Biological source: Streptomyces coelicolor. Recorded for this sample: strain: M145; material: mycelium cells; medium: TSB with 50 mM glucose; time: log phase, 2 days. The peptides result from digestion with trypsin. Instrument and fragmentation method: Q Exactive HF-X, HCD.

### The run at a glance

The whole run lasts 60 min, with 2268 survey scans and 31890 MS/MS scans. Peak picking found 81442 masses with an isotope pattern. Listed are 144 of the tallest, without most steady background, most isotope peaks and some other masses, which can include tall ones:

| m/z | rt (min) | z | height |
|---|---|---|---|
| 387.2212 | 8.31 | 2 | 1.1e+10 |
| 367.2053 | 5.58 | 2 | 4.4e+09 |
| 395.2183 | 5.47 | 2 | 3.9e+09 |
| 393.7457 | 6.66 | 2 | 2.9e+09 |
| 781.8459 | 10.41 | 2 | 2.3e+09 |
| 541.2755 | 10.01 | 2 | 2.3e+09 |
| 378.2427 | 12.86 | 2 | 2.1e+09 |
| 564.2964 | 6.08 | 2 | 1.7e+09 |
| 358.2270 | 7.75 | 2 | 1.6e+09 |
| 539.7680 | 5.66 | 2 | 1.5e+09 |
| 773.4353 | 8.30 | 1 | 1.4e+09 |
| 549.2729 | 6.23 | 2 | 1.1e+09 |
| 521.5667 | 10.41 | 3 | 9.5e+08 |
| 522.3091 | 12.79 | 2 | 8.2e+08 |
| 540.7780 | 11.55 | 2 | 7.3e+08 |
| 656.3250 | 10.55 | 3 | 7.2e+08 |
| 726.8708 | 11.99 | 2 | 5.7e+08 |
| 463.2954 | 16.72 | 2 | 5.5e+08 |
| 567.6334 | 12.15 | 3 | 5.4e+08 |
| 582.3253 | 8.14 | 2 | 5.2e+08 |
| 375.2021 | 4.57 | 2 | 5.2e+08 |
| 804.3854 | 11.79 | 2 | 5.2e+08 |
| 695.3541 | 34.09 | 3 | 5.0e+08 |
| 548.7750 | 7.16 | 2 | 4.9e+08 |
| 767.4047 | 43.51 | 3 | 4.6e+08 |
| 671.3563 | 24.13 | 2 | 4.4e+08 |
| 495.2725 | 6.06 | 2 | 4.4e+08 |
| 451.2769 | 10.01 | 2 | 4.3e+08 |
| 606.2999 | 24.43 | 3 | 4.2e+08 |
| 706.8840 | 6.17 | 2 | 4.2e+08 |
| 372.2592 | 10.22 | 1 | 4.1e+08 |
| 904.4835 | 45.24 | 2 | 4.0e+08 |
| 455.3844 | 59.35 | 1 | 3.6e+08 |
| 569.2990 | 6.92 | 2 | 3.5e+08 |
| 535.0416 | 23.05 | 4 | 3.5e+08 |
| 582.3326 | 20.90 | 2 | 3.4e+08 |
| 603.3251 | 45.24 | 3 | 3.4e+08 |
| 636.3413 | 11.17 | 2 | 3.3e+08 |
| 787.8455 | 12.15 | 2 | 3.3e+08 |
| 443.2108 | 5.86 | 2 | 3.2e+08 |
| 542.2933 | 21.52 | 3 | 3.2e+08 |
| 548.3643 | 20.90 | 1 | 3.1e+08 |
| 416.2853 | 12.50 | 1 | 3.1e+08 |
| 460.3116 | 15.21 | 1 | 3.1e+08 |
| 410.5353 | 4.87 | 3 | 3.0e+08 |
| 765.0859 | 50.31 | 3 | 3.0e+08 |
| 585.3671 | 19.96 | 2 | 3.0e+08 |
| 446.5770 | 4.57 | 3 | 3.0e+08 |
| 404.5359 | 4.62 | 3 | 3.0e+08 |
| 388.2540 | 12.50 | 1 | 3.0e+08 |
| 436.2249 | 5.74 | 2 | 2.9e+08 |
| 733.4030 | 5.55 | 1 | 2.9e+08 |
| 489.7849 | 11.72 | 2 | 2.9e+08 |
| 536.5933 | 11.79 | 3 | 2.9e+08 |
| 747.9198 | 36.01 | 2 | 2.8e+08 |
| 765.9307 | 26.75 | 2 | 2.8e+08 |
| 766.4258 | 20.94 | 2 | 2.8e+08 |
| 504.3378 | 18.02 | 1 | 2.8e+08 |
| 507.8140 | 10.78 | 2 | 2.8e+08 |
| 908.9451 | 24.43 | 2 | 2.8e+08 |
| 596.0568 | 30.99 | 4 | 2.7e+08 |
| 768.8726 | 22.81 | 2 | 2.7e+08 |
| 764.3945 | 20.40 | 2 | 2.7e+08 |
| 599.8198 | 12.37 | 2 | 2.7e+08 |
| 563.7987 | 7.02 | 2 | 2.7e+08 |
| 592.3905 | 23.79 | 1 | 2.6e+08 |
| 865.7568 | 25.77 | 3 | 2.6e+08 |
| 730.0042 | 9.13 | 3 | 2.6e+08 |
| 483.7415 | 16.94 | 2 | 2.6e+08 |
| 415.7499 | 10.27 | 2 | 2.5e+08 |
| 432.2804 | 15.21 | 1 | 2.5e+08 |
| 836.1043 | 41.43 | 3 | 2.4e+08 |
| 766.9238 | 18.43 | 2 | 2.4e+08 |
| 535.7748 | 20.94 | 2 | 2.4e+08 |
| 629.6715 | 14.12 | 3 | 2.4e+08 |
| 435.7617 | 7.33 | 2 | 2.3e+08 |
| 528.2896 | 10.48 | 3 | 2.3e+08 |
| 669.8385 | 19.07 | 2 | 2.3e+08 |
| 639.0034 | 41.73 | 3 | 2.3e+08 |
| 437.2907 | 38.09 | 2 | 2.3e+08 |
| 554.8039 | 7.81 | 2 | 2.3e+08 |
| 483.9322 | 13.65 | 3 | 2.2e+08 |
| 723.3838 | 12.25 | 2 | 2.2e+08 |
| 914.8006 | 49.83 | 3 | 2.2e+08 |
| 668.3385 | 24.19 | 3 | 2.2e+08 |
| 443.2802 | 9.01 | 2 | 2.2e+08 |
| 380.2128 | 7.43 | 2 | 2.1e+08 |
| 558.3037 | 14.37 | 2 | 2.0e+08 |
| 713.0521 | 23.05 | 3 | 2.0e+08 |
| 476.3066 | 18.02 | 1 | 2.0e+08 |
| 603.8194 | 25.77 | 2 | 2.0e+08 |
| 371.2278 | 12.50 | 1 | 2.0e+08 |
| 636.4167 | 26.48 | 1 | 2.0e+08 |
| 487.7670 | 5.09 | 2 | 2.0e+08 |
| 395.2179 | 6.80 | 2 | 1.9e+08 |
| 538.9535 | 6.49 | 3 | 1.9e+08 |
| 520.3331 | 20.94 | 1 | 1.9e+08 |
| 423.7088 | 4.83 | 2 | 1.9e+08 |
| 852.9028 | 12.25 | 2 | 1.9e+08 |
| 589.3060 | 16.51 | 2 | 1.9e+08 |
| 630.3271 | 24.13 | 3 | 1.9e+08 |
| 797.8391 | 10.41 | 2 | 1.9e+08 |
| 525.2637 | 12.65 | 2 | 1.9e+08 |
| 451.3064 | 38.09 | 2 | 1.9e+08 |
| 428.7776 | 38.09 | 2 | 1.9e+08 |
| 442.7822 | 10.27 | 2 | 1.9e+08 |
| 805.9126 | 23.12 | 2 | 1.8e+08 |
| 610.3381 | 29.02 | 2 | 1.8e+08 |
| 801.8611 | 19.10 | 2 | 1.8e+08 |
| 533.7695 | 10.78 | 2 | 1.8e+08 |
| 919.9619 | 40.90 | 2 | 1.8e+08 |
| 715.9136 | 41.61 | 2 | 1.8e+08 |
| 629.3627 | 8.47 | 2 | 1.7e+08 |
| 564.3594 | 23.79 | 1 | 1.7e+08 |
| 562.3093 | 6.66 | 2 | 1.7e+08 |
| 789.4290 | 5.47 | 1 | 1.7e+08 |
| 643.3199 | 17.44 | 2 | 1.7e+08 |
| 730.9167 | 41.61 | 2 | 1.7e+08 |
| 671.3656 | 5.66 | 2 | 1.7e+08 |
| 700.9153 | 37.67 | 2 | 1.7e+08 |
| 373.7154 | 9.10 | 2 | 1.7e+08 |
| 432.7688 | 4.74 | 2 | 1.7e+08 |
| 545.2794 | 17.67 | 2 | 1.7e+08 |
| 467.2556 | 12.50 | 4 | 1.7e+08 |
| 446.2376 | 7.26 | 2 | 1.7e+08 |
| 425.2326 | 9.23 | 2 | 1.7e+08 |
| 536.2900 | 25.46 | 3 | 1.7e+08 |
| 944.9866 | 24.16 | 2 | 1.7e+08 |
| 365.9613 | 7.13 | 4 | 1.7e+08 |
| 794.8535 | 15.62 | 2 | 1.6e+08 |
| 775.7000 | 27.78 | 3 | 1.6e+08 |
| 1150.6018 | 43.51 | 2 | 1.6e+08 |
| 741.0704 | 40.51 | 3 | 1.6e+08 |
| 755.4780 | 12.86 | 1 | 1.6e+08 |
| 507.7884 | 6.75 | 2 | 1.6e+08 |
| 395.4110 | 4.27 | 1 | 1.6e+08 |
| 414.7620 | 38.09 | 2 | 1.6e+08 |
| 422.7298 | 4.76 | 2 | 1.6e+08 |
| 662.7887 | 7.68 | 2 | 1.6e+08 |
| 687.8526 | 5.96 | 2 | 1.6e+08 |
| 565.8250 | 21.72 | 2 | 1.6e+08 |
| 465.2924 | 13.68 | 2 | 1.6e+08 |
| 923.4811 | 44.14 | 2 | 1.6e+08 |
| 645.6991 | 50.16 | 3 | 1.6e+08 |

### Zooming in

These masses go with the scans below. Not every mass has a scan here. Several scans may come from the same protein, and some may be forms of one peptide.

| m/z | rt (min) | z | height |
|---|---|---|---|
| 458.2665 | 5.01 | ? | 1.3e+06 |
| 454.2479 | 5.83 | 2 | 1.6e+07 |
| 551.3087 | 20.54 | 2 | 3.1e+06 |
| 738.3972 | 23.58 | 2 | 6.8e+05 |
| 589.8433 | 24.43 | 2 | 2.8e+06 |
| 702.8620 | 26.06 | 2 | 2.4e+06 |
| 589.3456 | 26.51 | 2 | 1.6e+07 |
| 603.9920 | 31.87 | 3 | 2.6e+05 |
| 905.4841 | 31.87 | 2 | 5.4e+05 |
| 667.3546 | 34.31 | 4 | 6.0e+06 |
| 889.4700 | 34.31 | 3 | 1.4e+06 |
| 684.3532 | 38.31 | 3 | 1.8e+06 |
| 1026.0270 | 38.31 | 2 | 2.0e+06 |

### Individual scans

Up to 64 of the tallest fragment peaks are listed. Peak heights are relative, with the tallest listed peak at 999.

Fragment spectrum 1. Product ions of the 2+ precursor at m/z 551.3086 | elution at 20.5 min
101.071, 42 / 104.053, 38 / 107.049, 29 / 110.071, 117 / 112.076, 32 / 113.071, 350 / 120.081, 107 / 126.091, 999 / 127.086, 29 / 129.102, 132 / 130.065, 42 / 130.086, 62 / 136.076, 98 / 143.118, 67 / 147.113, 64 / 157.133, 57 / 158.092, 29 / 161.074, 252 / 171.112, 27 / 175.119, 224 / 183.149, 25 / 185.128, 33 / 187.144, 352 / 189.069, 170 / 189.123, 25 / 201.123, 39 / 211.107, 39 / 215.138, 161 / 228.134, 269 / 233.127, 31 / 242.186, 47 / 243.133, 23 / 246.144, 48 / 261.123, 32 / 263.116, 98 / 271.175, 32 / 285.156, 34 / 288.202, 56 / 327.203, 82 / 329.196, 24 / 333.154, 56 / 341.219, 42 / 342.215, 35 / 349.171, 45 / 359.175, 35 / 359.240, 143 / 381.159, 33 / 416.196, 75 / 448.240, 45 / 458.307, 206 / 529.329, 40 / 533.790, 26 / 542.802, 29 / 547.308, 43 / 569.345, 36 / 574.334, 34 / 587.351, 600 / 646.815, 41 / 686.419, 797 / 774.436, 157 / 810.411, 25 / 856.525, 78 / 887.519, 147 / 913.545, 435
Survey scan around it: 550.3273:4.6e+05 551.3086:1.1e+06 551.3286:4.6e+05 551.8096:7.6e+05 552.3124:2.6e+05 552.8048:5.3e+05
Peptide: GMGK(ac)VEVALR [0.99]
Source protein: TerD domain-containing protein (SCO5806, O69982)
Assignments: 104.053 = imm. M, 126.091 = imm. K(ac)-NH3, 143.118 = imm. K(ac), 157.133 = internal-AL-CO, 158.092 = y1-NH3, 161.074 = a2, 171.112 = internal-VA, 175.119 = y1, 185.128 = internal-AL, 189.069 = b2, 228.134 = internal-GK(ac), 271.175 = y2-NH3, 288.202 = y2, 327.203 = internal-GK(ac)V, 342.215 = y3-NH3, 359.175 = internal-MGK(ac), 359.240 = y3, 416.196 = b4, 458.307 = y4, 569.345 = y5-H2O, 587.351 = y5, 686.419 = y6, 856.525 = y7, 913.545 = y8

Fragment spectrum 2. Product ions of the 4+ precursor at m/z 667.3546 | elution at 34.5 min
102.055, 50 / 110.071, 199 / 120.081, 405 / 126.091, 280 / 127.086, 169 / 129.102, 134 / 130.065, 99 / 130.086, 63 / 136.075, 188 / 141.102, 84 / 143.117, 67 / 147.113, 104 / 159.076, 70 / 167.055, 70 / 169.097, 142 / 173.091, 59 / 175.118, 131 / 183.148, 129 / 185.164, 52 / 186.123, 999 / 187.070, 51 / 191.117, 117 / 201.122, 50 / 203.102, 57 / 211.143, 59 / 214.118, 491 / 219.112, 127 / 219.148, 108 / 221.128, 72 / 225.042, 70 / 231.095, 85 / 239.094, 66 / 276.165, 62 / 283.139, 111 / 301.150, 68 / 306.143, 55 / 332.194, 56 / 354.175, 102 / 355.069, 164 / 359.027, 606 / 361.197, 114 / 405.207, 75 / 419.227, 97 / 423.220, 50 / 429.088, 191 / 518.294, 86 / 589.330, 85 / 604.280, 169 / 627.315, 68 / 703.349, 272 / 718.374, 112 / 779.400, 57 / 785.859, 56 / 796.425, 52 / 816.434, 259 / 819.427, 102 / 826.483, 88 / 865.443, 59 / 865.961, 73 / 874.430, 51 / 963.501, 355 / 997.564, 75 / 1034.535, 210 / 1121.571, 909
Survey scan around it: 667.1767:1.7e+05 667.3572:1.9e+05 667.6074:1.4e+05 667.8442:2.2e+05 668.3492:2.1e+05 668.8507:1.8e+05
Peptide: TFK(ac)VGDTVVYPHHGAALIEAIETR [0.80]; alternatively anything else [0.20]
Source protein: RNA polymerase-binding transcription factor CarD (SCO4232, Q9L0Q9), if the peptide is right
Assignments: 102.055 = imm. E, 110.071 = imm. H, 120.081 = imm. F, 126.091 = imm. K(ac)-NH3, 136.075 = imm. Y, 143.117 = imm. K(ac), 175.118 = y1, 221.128 = a2, 276.165 = y2, 405.207 = y3, 419.227 = b3, 518.294 = b4, 589.330 = y5, 718.374 = y6, 997.564 = y9-H2O

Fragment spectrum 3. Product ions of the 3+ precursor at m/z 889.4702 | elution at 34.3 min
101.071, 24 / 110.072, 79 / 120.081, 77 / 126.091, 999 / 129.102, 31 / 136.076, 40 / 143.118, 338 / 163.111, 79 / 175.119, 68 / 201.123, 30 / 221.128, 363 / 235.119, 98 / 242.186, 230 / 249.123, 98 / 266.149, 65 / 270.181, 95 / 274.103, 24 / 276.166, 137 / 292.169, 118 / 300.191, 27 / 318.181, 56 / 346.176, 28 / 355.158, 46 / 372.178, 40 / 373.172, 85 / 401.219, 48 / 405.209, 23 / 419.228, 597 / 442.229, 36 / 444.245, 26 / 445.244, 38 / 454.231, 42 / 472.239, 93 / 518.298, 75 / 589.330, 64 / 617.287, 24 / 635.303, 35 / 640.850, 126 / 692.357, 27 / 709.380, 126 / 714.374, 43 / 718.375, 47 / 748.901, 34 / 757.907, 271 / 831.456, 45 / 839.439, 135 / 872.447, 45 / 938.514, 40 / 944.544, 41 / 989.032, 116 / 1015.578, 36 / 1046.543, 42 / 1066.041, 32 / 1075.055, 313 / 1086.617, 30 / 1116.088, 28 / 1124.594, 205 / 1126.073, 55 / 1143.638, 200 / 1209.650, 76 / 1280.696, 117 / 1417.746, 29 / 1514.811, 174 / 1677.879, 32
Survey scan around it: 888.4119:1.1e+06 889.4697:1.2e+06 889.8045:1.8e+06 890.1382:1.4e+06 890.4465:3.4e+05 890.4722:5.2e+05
Peptide: TFK(ac)VGDTVVYPHHGAALIEAIETR [0.99]
Source protein: RNA polymerase-binding transcription factor CarD (SCO4232, Q9L0Q9)
Assignments: 110.072 = imm. H, 120.081 = imm. F, 126.091 = imm. K(ac)-NH3, 136.076 = imm. Y, 143.118 = imm. K(ac), 175.119 = y1, 201.123 = internal-TV, 221.128 = a2, 235.119 = internal-PH, 242.186 = internal-K(ac)V-CO, 249.123 = b2, 270.181 = internal-K(ac)V, 274.103 = internal-GDT, 276.166 = y2, 300.191 = internal-TVV, 318.181 = internal-FK(ac), 372.178 = internal-PHH, 373.172 = internal-VGDT, 401.219 = b3-H2O, 405.209 = y3, 419.228 = b3, 442.229 = internal-K(ac)VGD, 518.298 = b4, 589.330 = y5, 640.850 = y12++, 709.380 = y13++, 718.375 = y6, 748.901 = y14-H2O++, 757.907 = y14++, 831.456 = y7, 839.439 = y15++, 872.447 = b8-H2O, 938.514 = y17++, 944.544 = y8, 989.032 = y18++, 1015.578 = y9, 1046.543 = y19++, 1066.041 = b20-H2O++, 1075.055 = b20++, 1086.617 = y10, 1116.088 = y21-NH3++, 1124.594 = y21++, 1143.638 = y11, 1209.650 = y22++, 1280.696 = y12, 1417.746 = y13, 1514.811 = y14, 1677.879 = y15

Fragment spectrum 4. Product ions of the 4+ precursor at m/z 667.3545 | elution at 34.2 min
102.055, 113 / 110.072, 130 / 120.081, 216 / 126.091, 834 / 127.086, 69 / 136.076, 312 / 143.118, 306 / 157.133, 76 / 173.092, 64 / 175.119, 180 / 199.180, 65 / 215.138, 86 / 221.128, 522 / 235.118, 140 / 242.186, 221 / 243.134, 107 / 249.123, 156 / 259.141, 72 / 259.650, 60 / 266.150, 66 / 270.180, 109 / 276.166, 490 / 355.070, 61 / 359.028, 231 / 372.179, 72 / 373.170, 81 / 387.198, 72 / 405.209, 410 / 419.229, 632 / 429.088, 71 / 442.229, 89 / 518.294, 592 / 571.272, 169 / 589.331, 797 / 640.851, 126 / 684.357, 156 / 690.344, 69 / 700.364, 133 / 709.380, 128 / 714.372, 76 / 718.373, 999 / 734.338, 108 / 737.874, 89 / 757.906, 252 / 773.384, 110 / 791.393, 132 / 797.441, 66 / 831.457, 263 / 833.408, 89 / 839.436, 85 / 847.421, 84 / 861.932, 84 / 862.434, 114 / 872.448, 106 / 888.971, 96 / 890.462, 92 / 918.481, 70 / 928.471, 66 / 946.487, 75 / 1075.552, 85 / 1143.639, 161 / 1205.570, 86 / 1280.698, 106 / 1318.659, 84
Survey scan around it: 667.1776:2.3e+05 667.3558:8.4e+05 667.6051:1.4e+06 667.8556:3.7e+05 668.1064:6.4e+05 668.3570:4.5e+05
Same neutral mass as scan 3, at another charge and at about the same time. Shared peaks include scan 3's y6, y7, y11, y12, y12++, y13++, y14++ and y15++.
Peptide: TFK(ac)VGDTVVYPHHGAALIEAIETR [0.99]
Source protein: RNA polymerase-binding transcription factor CarD (SCO4232, Q9L0Q9)
Assignments: 102.055 = imm. E, 110.072 = imm. H, 120.081 = imm. F, 126.091 = imm. K(ac)-NH3, 136.076 = imm. Y, 143.118 = imm. K(ac), 175.119 = y1, 215.138 = internal-IE-CO, 221.128 = a2, 235.118 = internal-PH, 242.186 = internal-K(ac)V-CO, 243.134 = internal-IE, 249.123 = b2, 259.141 = y2-NH3, 259.650 = b4++, 270.180 = internal-K(ac)V, 276.166 = y2, 372.179 = internal-PHH, 373.170 = internal-VGDT, 387.198 = y3-H2O, 405.209 = y3, 419.229 = b3, 442.229 = internal-K(ac)VGD, 518.294 = b4, 571.272 = internal-PHHGAA, 589.331 = y5, 640.851 = y12++, 690.344 = b6, 700.364 = y6-H2O, 709.380 = y13++, 718.373 = y6, 757.906 = y14++, 773.384 = b7-H2O, 791.393 = b7, 831.457 = y7, 839.436 = y15++, 861.932 = b16++, 862.434 = b16++ 13C, 872.448 = b8-H2O, 888.971 = y16++, 890.462 = b8, 918.481 = b17++, 1143.639 = y11, 1280.698 = y12

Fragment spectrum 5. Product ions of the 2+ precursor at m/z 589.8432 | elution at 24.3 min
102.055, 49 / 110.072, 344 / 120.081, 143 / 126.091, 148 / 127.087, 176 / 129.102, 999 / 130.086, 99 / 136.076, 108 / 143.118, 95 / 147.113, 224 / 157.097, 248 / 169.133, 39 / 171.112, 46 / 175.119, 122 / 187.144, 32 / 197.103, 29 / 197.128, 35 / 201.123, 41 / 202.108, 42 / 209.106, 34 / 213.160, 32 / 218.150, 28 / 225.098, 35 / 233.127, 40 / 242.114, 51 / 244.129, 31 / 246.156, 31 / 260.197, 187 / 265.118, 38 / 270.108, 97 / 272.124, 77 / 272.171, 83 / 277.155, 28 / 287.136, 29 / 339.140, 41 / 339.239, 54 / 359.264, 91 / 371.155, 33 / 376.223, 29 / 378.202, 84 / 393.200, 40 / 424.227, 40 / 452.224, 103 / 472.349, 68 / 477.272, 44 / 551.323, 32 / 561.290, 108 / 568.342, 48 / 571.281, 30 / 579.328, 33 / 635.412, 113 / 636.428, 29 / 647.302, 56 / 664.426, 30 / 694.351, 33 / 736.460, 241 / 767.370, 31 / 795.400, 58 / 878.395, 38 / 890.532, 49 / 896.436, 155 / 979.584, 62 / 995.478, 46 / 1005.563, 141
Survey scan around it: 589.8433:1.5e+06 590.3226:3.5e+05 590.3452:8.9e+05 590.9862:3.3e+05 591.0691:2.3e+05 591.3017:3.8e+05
Peptide: GVDK(ac)TYLVLK at M+1 [0.90]
Source protein: RNA polymerase-binding transcription factor CarD (SCO4232, Q9L0Q9)
Assignments: 126.091 = imm. K(ac)-NH3, 129.102 = a2, 130.086 = y1-NH3, 136.076 = imm. Y, 143.118 = imm. K(ac), 147.113 = y1, 157.097 = b2, 213.160 = internal-LV, 244.129 = a3, 260.197 = y2, 265.118 = internal-TY, 272.124 = b3, 277.155 = internal-YL, 359.264 = y3, 376.223 = internal-YLV, 378.202 = internal-TYL, 472.349 = y4, 477.272 = internal-TYLV, 635.412 = y5, 736.460 = y6

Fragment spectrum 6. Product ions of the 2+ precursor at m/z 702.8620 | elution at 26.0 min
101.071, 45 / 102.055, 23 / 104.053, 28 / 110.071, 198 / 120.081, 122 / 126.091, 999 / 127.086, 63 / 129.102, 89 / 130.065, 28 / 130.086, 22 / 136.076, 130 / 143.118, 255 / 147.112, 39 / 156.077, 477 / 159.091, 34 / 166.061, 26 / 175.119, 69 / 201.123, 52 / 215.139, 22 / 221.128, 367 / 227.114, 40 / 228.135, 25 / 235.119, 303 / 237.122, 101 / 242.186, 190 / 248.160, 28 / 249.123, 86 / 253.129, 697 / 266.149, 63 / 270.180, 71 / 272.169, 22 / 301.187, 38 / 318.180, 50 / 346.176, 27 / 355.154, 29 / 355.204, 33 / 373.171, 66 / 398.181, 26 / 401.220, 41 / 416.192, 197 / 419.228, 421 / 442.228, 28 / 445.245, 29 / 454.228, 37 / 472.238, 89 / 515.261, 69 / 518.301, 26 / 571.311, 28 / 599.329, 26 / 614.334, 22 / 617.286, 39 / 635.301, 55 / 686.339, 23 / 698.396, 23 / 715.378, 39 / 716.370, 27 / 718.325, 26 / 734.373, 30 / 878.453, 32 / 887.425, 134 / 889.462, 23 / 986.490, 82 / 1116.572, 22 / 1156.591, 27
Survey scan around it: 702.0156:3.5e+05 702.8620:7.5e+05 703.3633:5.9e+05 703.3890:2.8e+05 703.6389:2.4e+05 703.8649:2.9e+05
Against scan 3, this peptide measures about 1261.68 Da lighter. Shared peaks include that scan's b2, b3 and b4. Shifted by that mass: that scan's y14 to 253.129 (y2 here), y15 to 416.192 (y3 here).
Peptide: TFK(ac)VGDTVVYPH [0.99]
Source protein: RNA polymerase-binding transcription factor CarD (SCO4232, Q9L0Q9)
Assignments: 110.071 = imm. H, 120.081 = imm. F, 126.091 = imm. K(ac)-NH3, 136.076 = imm. Y, 143.118 = imm. K(ac), 156.077 = y1, 201.123 = internal-TV, 221.128 = a2, 235.119 = y2-H2O, 242.186 = internal-K(ac)V-CO, 249.123 = b2, 253.129 = y2, 270.180 = internal-K(ac)V, 318.180 = internal-FK(ac), 373.171 = internal-VGDT, 398.181 = y3-H2O, 401.220 = b3-H2O, 416.192 = y3, 419.228 = b3, 442.228 = internal-K(ac)VGD, 515.261 = y4, 518.301 = b4, 614.334 = y5, 715.378 = y6, 887.425 = y8, 986.490 = y9, 1156.591 = y10

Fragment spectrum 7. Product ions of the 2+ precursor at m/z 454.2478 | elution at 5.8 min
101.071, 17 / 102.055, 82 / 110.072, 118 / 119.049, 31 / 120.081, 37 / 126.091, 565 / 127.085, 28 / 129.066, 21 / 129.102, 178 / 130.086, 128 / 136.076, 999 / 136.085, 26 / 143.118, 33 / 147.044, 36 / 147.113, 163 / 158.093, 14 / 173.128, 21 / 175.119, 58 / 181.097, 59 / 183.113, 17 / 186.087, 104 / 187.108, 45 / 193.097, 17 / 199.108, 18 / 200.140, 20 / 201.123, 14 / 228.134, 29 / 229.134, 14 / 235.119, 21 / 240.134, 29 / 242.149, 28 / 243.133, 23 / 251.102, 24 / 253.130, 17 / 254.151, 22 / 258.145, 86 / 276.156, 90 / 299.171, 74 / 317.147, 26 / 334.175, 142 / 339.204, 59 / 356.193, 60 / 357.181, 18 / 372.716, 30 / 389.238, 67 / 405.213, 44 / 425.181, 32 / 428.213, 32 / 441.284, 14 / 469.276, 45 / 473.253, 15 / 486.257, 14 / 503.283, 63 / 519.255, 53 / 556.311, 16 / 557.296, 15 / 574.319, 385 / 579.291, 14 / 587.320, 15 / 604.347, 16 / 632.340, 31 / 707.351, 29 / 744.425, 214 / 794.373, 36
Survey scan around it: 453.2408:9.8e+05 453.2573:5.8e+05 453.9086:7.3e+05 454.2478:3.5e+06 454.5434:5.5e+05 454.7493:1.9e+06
Peptide: YK(ac)ANLEK [0.99]
Source protein: RNA polymerase-binding transcription factor CarD (SCO4232, Q9L0Q9)
Assignments: 102.055 = imm. E, 126.091 = imm. K(ac)-NH3, 129.102 = y1-H2O, 130.086 = y1-NH3, 136.076 = imm. Y, 143.118 = imm. K(ac), 147.113 = y1, 158.093 = internal-AN-CO, 186.087 = internal-AN, 200.140 = internal-NL-CO, 228.134 = internal-NL, 242.149 = internal-K(ac)A, 243.133 = internal-LE, 258.145 = y2-H2O, 276.156 = y2, 299.171 = internal-ANL, 317.147 = b2-NH3, 334.175 = b2, 356.193 = internal-K(ac)AN, 372.716 = y6++, 389.238 = y3, 405.213 = b3, 428.213 = internal-ANLE, 469.276 = internal-K(ac)ANL, 486.257 = y4-NH3, 503.283 = y4, 519.255 = b4, 556.311 = y5-H2O, 557.296 = y5-NH3, 574.319 = y5, 604.347 = a5, 632.340 = b5, 744.425 = y6

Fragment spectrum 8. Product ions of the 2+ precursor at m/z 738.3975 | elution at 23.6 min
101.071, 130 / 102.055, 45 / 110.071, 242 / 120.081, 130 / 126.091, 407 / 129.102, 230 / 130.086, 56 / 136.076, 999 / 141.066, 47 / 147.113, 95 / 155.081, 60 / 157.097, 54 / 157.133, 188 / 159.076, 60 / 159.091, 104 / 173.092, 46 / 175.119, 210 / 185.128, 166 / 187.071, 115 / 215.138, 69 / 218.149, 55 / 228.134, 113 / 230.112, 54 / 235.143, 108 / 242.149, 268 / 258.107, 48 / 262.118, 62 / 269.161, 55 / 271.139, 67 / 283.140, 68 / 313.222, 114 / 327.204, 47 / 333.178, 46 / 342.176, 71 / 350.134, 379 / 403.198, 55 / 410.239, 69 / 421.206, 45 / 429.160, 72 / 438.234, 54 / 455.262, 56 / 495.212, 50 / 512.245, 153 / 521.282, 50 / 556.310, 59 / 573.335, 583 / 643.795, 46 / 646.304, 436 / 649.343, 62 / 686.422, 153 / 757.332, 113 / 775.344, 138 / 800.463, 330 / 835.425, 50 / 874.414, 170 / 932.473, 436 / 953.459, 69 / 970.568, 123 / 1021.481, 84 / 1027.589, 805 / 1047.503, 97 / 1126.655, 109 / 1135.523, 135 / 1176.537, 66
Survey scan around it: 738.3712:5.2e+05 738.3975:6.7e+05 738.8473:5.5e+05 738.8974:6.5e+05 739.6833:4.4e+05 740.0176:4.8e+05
Peptide: ADYVGK(ac)NLPTSLR [0.99]
Source protein: Bifunctional protein PyrR (pyrR, Q9KXR1)
Assignments: 126.091 = imm. K(ac)-NH3, 129.102 = internal-VG-CO, 136.076 = imm. Y, 157.097 = internal-VG, 159.076 = a2, 175.119 = y1, 187.071 = b2, 228.134 = internal-GK(ac), 327.204 = internal-VGK(ac), 342.176 = internal-GK(ac)N, 350.134 = b3, 455.262 = internal-GK(ac)NL, 556.310 = y5-NH3, 573.335 = y5, 686.422 = y6, 800.463 = y7, 970.568 = y8, 1027.589 = y9, 1126.655 = y10
Likely also present: ATQEDPWQQFAR, 2+, precursor 738.85. Ions: 173.092 = b2, 521.282 = y4, 649.343 = y5, 835.425 = y6, 932.473 = y7, 1047.503 = y8, 1176.537 = y9

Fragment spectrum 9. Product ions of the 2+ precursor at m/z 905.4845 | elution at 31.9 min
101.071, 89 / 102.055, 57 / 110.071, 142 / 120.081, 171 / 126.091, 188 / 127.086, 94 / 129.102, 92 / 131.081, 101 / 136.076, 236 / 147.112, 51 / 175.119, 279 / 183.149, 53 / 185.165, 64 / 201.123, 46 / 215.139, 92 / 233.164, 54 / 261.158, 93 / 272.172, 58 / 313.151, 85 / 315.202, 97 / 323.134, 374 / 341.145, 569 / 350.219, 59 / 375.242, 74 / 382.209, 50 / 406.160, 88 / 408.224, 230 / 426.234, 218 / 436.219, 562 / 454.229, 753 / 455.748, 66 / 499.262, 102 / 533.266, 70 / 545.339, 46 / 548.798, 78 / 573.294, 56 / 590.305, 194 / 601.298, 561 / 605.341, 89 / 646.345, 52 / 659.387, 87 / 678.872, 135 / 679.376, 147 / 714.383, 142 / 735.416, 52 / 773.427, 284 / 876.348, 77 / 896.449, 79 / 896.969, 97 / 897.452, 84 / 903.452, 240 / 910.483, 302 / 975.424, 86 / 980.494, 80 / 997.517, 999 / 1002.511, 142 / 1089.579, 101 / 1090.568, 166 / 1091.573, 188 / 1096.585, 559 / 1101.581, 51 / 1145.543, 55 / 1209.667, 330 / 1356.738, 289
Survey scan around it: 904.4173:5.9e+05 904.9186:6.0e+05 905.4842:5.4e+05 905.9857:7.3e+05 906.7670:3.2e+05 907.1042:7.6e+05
Peptide: (pyro)-QAGTIFLVSHNNK(ac)SIR [0.99]
Source protein: ABC transporter ATP-binding component (SCO6758, Q9X7V3)
Assignments: 101.071 = imm. Q, 110.071 = imm. H, 120.081 = imm. F, 126.091 = imm. K(ac)-NH3, 175.119 = y1, 201.123 = internal-SI, 215.139 = internal-TI, 233.164 = internal-IF-CO, 261.158 = internal-IF, 313.151 = a4, 323.134 = b4-H2O, 341.145 = b4, 426.234 = a5, 436.219 = b5-H2O, 454.229 = b5, 499.262 = y8++, 545.339 = y4, 548.798 = y9++, 601.298 = b6, 605.341 = y10++, 659.387 = y5, 678.872 = y11++, 679.376 = y11++ 13C, 714.383 = b7, 735.416 = y12++, 773.427 = y6, 896.969 = p-NH3++, 910.483 = y7, 980.494 = y8-NH3, 997.517 = y8, 1096.585 = y9, 1209.667 = y10, 1356.738 = y11

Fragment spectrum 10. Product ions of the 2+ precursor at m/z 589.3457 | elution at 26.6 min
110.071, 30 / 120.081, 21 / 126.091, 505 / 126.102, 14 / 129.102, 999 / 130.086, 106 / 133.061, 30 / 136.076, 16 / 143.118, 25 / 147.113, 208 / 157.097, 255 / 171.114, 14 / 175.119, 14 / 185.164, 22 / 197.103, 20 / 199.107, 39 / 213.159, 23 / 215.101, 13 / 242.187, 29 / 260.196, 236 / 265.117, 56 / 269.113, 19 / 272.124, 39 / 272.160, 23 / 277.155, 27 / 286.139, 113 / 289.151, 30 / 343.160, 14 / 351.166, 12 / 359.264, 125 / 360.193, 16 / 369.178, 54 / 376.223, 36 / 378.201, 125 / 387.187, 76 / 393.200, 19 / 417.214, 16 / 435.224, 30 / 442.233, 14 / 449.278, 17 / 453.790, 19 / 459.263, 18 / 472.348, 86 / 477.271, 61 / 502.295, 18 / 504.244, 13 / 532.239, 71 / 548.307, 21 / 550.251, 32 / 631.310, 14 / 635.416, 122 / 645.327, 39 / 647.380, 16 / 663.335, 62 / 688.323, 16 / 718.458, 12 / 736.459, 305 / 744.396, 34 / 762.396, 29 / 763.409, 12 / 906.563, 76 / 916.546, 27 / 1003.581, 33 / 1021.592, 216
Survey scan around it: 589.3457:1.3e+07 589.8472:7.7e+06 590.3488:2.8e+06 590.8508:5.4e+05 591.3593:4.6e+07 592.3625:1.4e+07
Peptide: GVDK(ac)TYLVLK [0.99]
Source protein: RNA polymerase-binding transcription factor CarD (SCO4232, Q9L0Q9)
Assignments: 126.091 = imm. K(ac)-NH3, 129.102 = a2, 130.086 = y1-NH3, 136.076 = imm. Y, 143.118 = imm. K(ac), 147.113 = y1, 157.097 = b2, 185.164 = internal-LV-CO, 213.159 = internal-LV, 215.101 = internal-VD, 242.187 = y2-H2O, 260.196 = y2, 265.117 = internal-TY, 272.124 = b3, 272.160 = internal-K(ac)T, 277.155 = internal-YL, 286.139 = internal-DK(ac), 359.264 = y3, 360.193 = internal-TYL-H2O, 369.178 = internal-DK(ac)T-H2O, 376.223 = internal-YLV, 378.201 = internal-TYL, 387.187 = internal-DK(ac)T, 417.214 = internal-K(ac)TY-H2O, 435.224 = internal-K(ac)TY, 442.233 = b4, 453.790 = y7++, 472.348 = y4, 477.271 = internal-TYLV, 502.295 = y8-H2O++, 548.307 = internal-K(ac)TYL, 550.251 = internal-DK(ac)TY, 635.416 = y5, 688.323 = b6-H2O, 736.459 = y6, 906.563 = y7, 1003.581 = y8-H2O, 1021.592 = y8

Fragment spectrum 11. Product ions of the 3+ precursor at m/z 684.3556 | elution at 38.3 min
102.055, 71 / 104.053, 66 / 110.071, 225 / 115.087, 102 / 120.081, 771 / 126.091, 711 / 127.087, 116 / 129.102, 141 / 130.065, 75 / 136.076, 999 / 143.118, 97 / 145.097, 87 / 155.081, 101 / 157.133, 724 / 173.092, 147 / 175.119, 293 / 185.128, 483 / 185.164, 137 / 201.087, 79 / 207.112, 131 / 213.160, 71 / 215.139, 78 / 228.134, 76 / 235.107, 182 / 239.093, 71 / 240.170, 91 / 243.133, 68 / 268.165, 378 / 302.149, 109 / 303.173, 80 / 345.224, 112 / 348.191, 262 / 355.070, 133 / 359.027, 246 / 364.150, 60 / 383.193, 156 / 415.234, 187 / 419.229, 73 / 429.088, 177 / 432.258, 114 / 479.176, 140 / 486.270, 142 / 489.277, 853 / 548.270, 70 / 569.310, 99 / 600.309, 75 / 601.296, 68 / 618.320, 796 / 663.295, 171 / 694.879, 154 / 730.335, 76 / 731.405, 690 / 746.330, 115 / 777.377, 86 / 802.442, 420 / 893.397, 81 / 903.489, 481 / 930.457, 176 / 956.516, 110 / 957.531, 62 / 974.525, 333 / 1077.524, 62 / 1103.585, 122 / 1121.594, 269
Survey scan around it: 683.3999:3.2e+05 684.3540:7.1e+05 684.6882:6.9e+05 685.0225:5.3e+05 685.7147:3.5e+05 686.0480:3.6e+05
Peptide: ALYAEDPK(ac)FATALEGSGLR [0.99]
Source protein: Membrane protein (SCO2097, Q9S2V9)
Assignments: 102.055 = imm. E, 120.081 = imm. F, 126.091 = imm. K(ac)-NH3, 136.076 = imm. Y, 143.118 = imm. K(ac), 145.097 = internal-AT-CO, 155.081 = internal-AT-H2O, 157.133 = a2, 173.092 = internal-AT, 175.119 = y1, 185.128 = b2, 201.087 = internal-AE, 207.112 = internal-YA-CO, 215.139 = internal-LE-CO, 235.107 = internal-YA, 240.170 = internal-PK(ac)-CO, 243.133 = internal-LE, 268.165 = internal-PK(ac), 345.224 = y3, 348.191 = b3, 364.150 = internal-YAE, 383.193 = internal-DPK(ac), 415.234 = y4-NH3, 419.229 = b4, 432.258 = y4, 479.176 = internal-YAED, 486.270 = internal-PK(ac)FA, 489.277 = y5, 548.270 = b5, 600.309 = y6-H2O, 601.296 = y6-NH3, 618.320 = y6, 663.295 = b6, 694.879 = y13++, 731.405 = y7, 802.442 = y8, 903.489 = y9, 930.457 = b8, 956.516 = y10-H2O, 974.525 = y10, 1077.524 = b9, 1103.585 = y11-H2O, 1121.594 = y11

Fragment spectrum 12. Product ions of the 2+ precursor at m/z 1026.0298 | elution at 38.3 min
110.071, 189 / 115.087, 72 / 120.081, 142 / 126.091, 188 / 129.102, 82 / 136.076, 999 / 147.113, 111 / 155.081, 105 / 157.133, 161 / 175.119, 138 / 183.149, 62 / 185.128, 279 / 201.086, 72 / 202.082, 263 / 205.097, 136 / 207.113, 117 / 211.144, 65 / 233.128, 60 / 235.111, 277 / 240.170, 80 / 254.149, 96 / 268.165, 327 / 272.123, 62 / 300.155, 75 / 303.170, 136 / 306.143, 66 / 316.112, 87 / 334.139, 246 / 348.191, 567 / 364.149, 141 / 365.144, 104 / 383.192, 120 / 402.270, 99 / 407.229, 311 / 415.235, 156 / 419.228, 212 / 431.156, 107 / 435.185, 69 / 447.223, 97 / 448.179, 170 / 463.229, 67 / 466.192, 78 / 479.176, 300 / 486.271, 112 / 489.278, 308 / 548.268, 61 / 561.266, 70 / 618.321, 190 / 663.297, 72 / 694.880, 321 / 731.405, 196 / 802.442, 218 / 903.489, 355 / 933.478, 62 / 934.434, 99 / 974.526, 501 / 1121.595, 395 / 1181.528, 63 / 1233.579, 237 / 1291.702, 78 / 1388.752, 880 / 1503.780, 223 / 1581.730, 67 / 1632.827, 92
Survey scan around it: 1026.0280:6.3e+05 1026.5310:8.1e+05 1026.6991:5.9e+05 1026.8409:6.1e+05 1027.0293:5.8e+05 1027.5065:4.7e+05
The same neutral mass as scan 11, at another charge and at about the same time. The peaks in common include scan 11's y5, y6, y7, y8, y9, y10, y11 and y13++.
Peptide: ALYAEDPK(ac)FATALEGSGLR [0.99]
Source protein: Membrane protein (SCO2097, Q9S2V9)
Assignments: 120.081 = imm. F, 126.091 = imm. K(ac)-NH3, 136.076 = imm. Y, 157.133 = a2, 175.119 = y1, 185.128 = b2, 201.086 = internal-AE, 202.082 = internal-GSG, 240.170 = internal-PK(ac)-CO, 268.165 = internal-PK(ac), 300.155 = internal-LEG, 316.112 = internal-AED, 348.191 = b3, 364.149 = internal-YAE, 383.192 = internal-DPK(ac), 415.235 = y4-NH3, 419.228 = b4, 479.176 = internal-YAED, 486.271 = internal-PK(ac)FA, 489.278 = y5, 548.268 = b5, 618.321 = y6, 663.297 = b6, 694.880 = y13++, 731.405 = y7, 802.442 = y8, 903.489 = y9, 974.526 = y10, 1121.595 = y11, 1291.702 = y12, 1388.752 = y13, 1503.780 = y14, 1632.827 = y15

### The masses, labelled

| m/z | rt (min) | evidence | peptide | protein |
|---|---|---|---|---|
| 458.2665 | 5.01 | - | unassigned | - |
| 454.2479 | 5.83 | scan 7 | YK(ac)ANLEK | RNA polymerase-binding transcription factor CarD (Q9L0Q9) |
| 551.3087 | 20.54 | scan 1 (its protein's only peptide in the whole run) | GMGK(ac)VEVALR | TerD domain-containing protein (O69982) (rests on one peptide) |
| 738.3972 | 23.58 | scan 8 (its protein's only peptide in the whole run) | ADYVGK(ac)NLPTSLR | pyrR (rests on one peptide) |
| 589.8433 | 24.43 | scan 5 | GVDK(ac)TYLVLK at M+1 | RNA polymerase-binding transcription factor CarD (Q9L0Q9) |
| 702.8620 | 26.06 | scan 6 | TFK(ac)VGDTVVYPH | RNA polymerase-binding transcription factor CarD (Q9L0Q9) |
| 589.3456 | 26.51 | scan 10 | GVDK(ac)TYLVLK | RNA polymerase-binding transcription factor CarD (Q9L0Q9) |
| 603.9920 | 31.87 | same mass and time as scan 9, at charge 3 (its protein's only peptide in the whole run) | (pyro)-QAGTIFLVSHNNK(ac)SIR | ABC transporter ATP-binding component (Q9X7V3) (rests on one peptide) |
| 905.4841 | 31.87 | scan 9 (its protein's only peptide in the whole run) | (pyro)-QAGTIFLVSHNNK(ac)SIR | ABC transporter ATP-binding component (Q9X7V3) (rests on one peptide) |
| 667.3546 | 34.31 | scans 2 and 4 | TFK(ac)VGDTVVYPHHGAALIEAIETR | RNA polymerase-binding transcription factor CarD (Q9L0Q9) |
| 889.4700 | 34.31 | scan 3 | TFK(ac)VGDTVVYPHHGAALIEAIETR | RNA polymerase-binding transcription factor CarD (Q9L0Q9) |
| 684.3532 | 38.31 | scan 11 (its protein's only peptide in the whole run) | ALYAEDPK(ac)FATALEGSGLR | Membrane protein (Q9S2V9) (rests on one peptide) |
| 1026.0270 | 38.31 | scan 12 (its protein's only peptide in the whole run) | ALYAEDPK(ac)FATALEGSGLR | Membrane protein (Q9S2V9) (rests on one peptide) |

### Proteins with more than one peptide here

- Scans 3, 4, 5, 6, 7 and 10: 4 peptides of RNA polymerase-binding transcription factor CarD (SCO4232, Q9L0Q9). These scans cover residues 2-25, 29-38 and 89-95 of its 160 residues. Scan 2 may belong here too.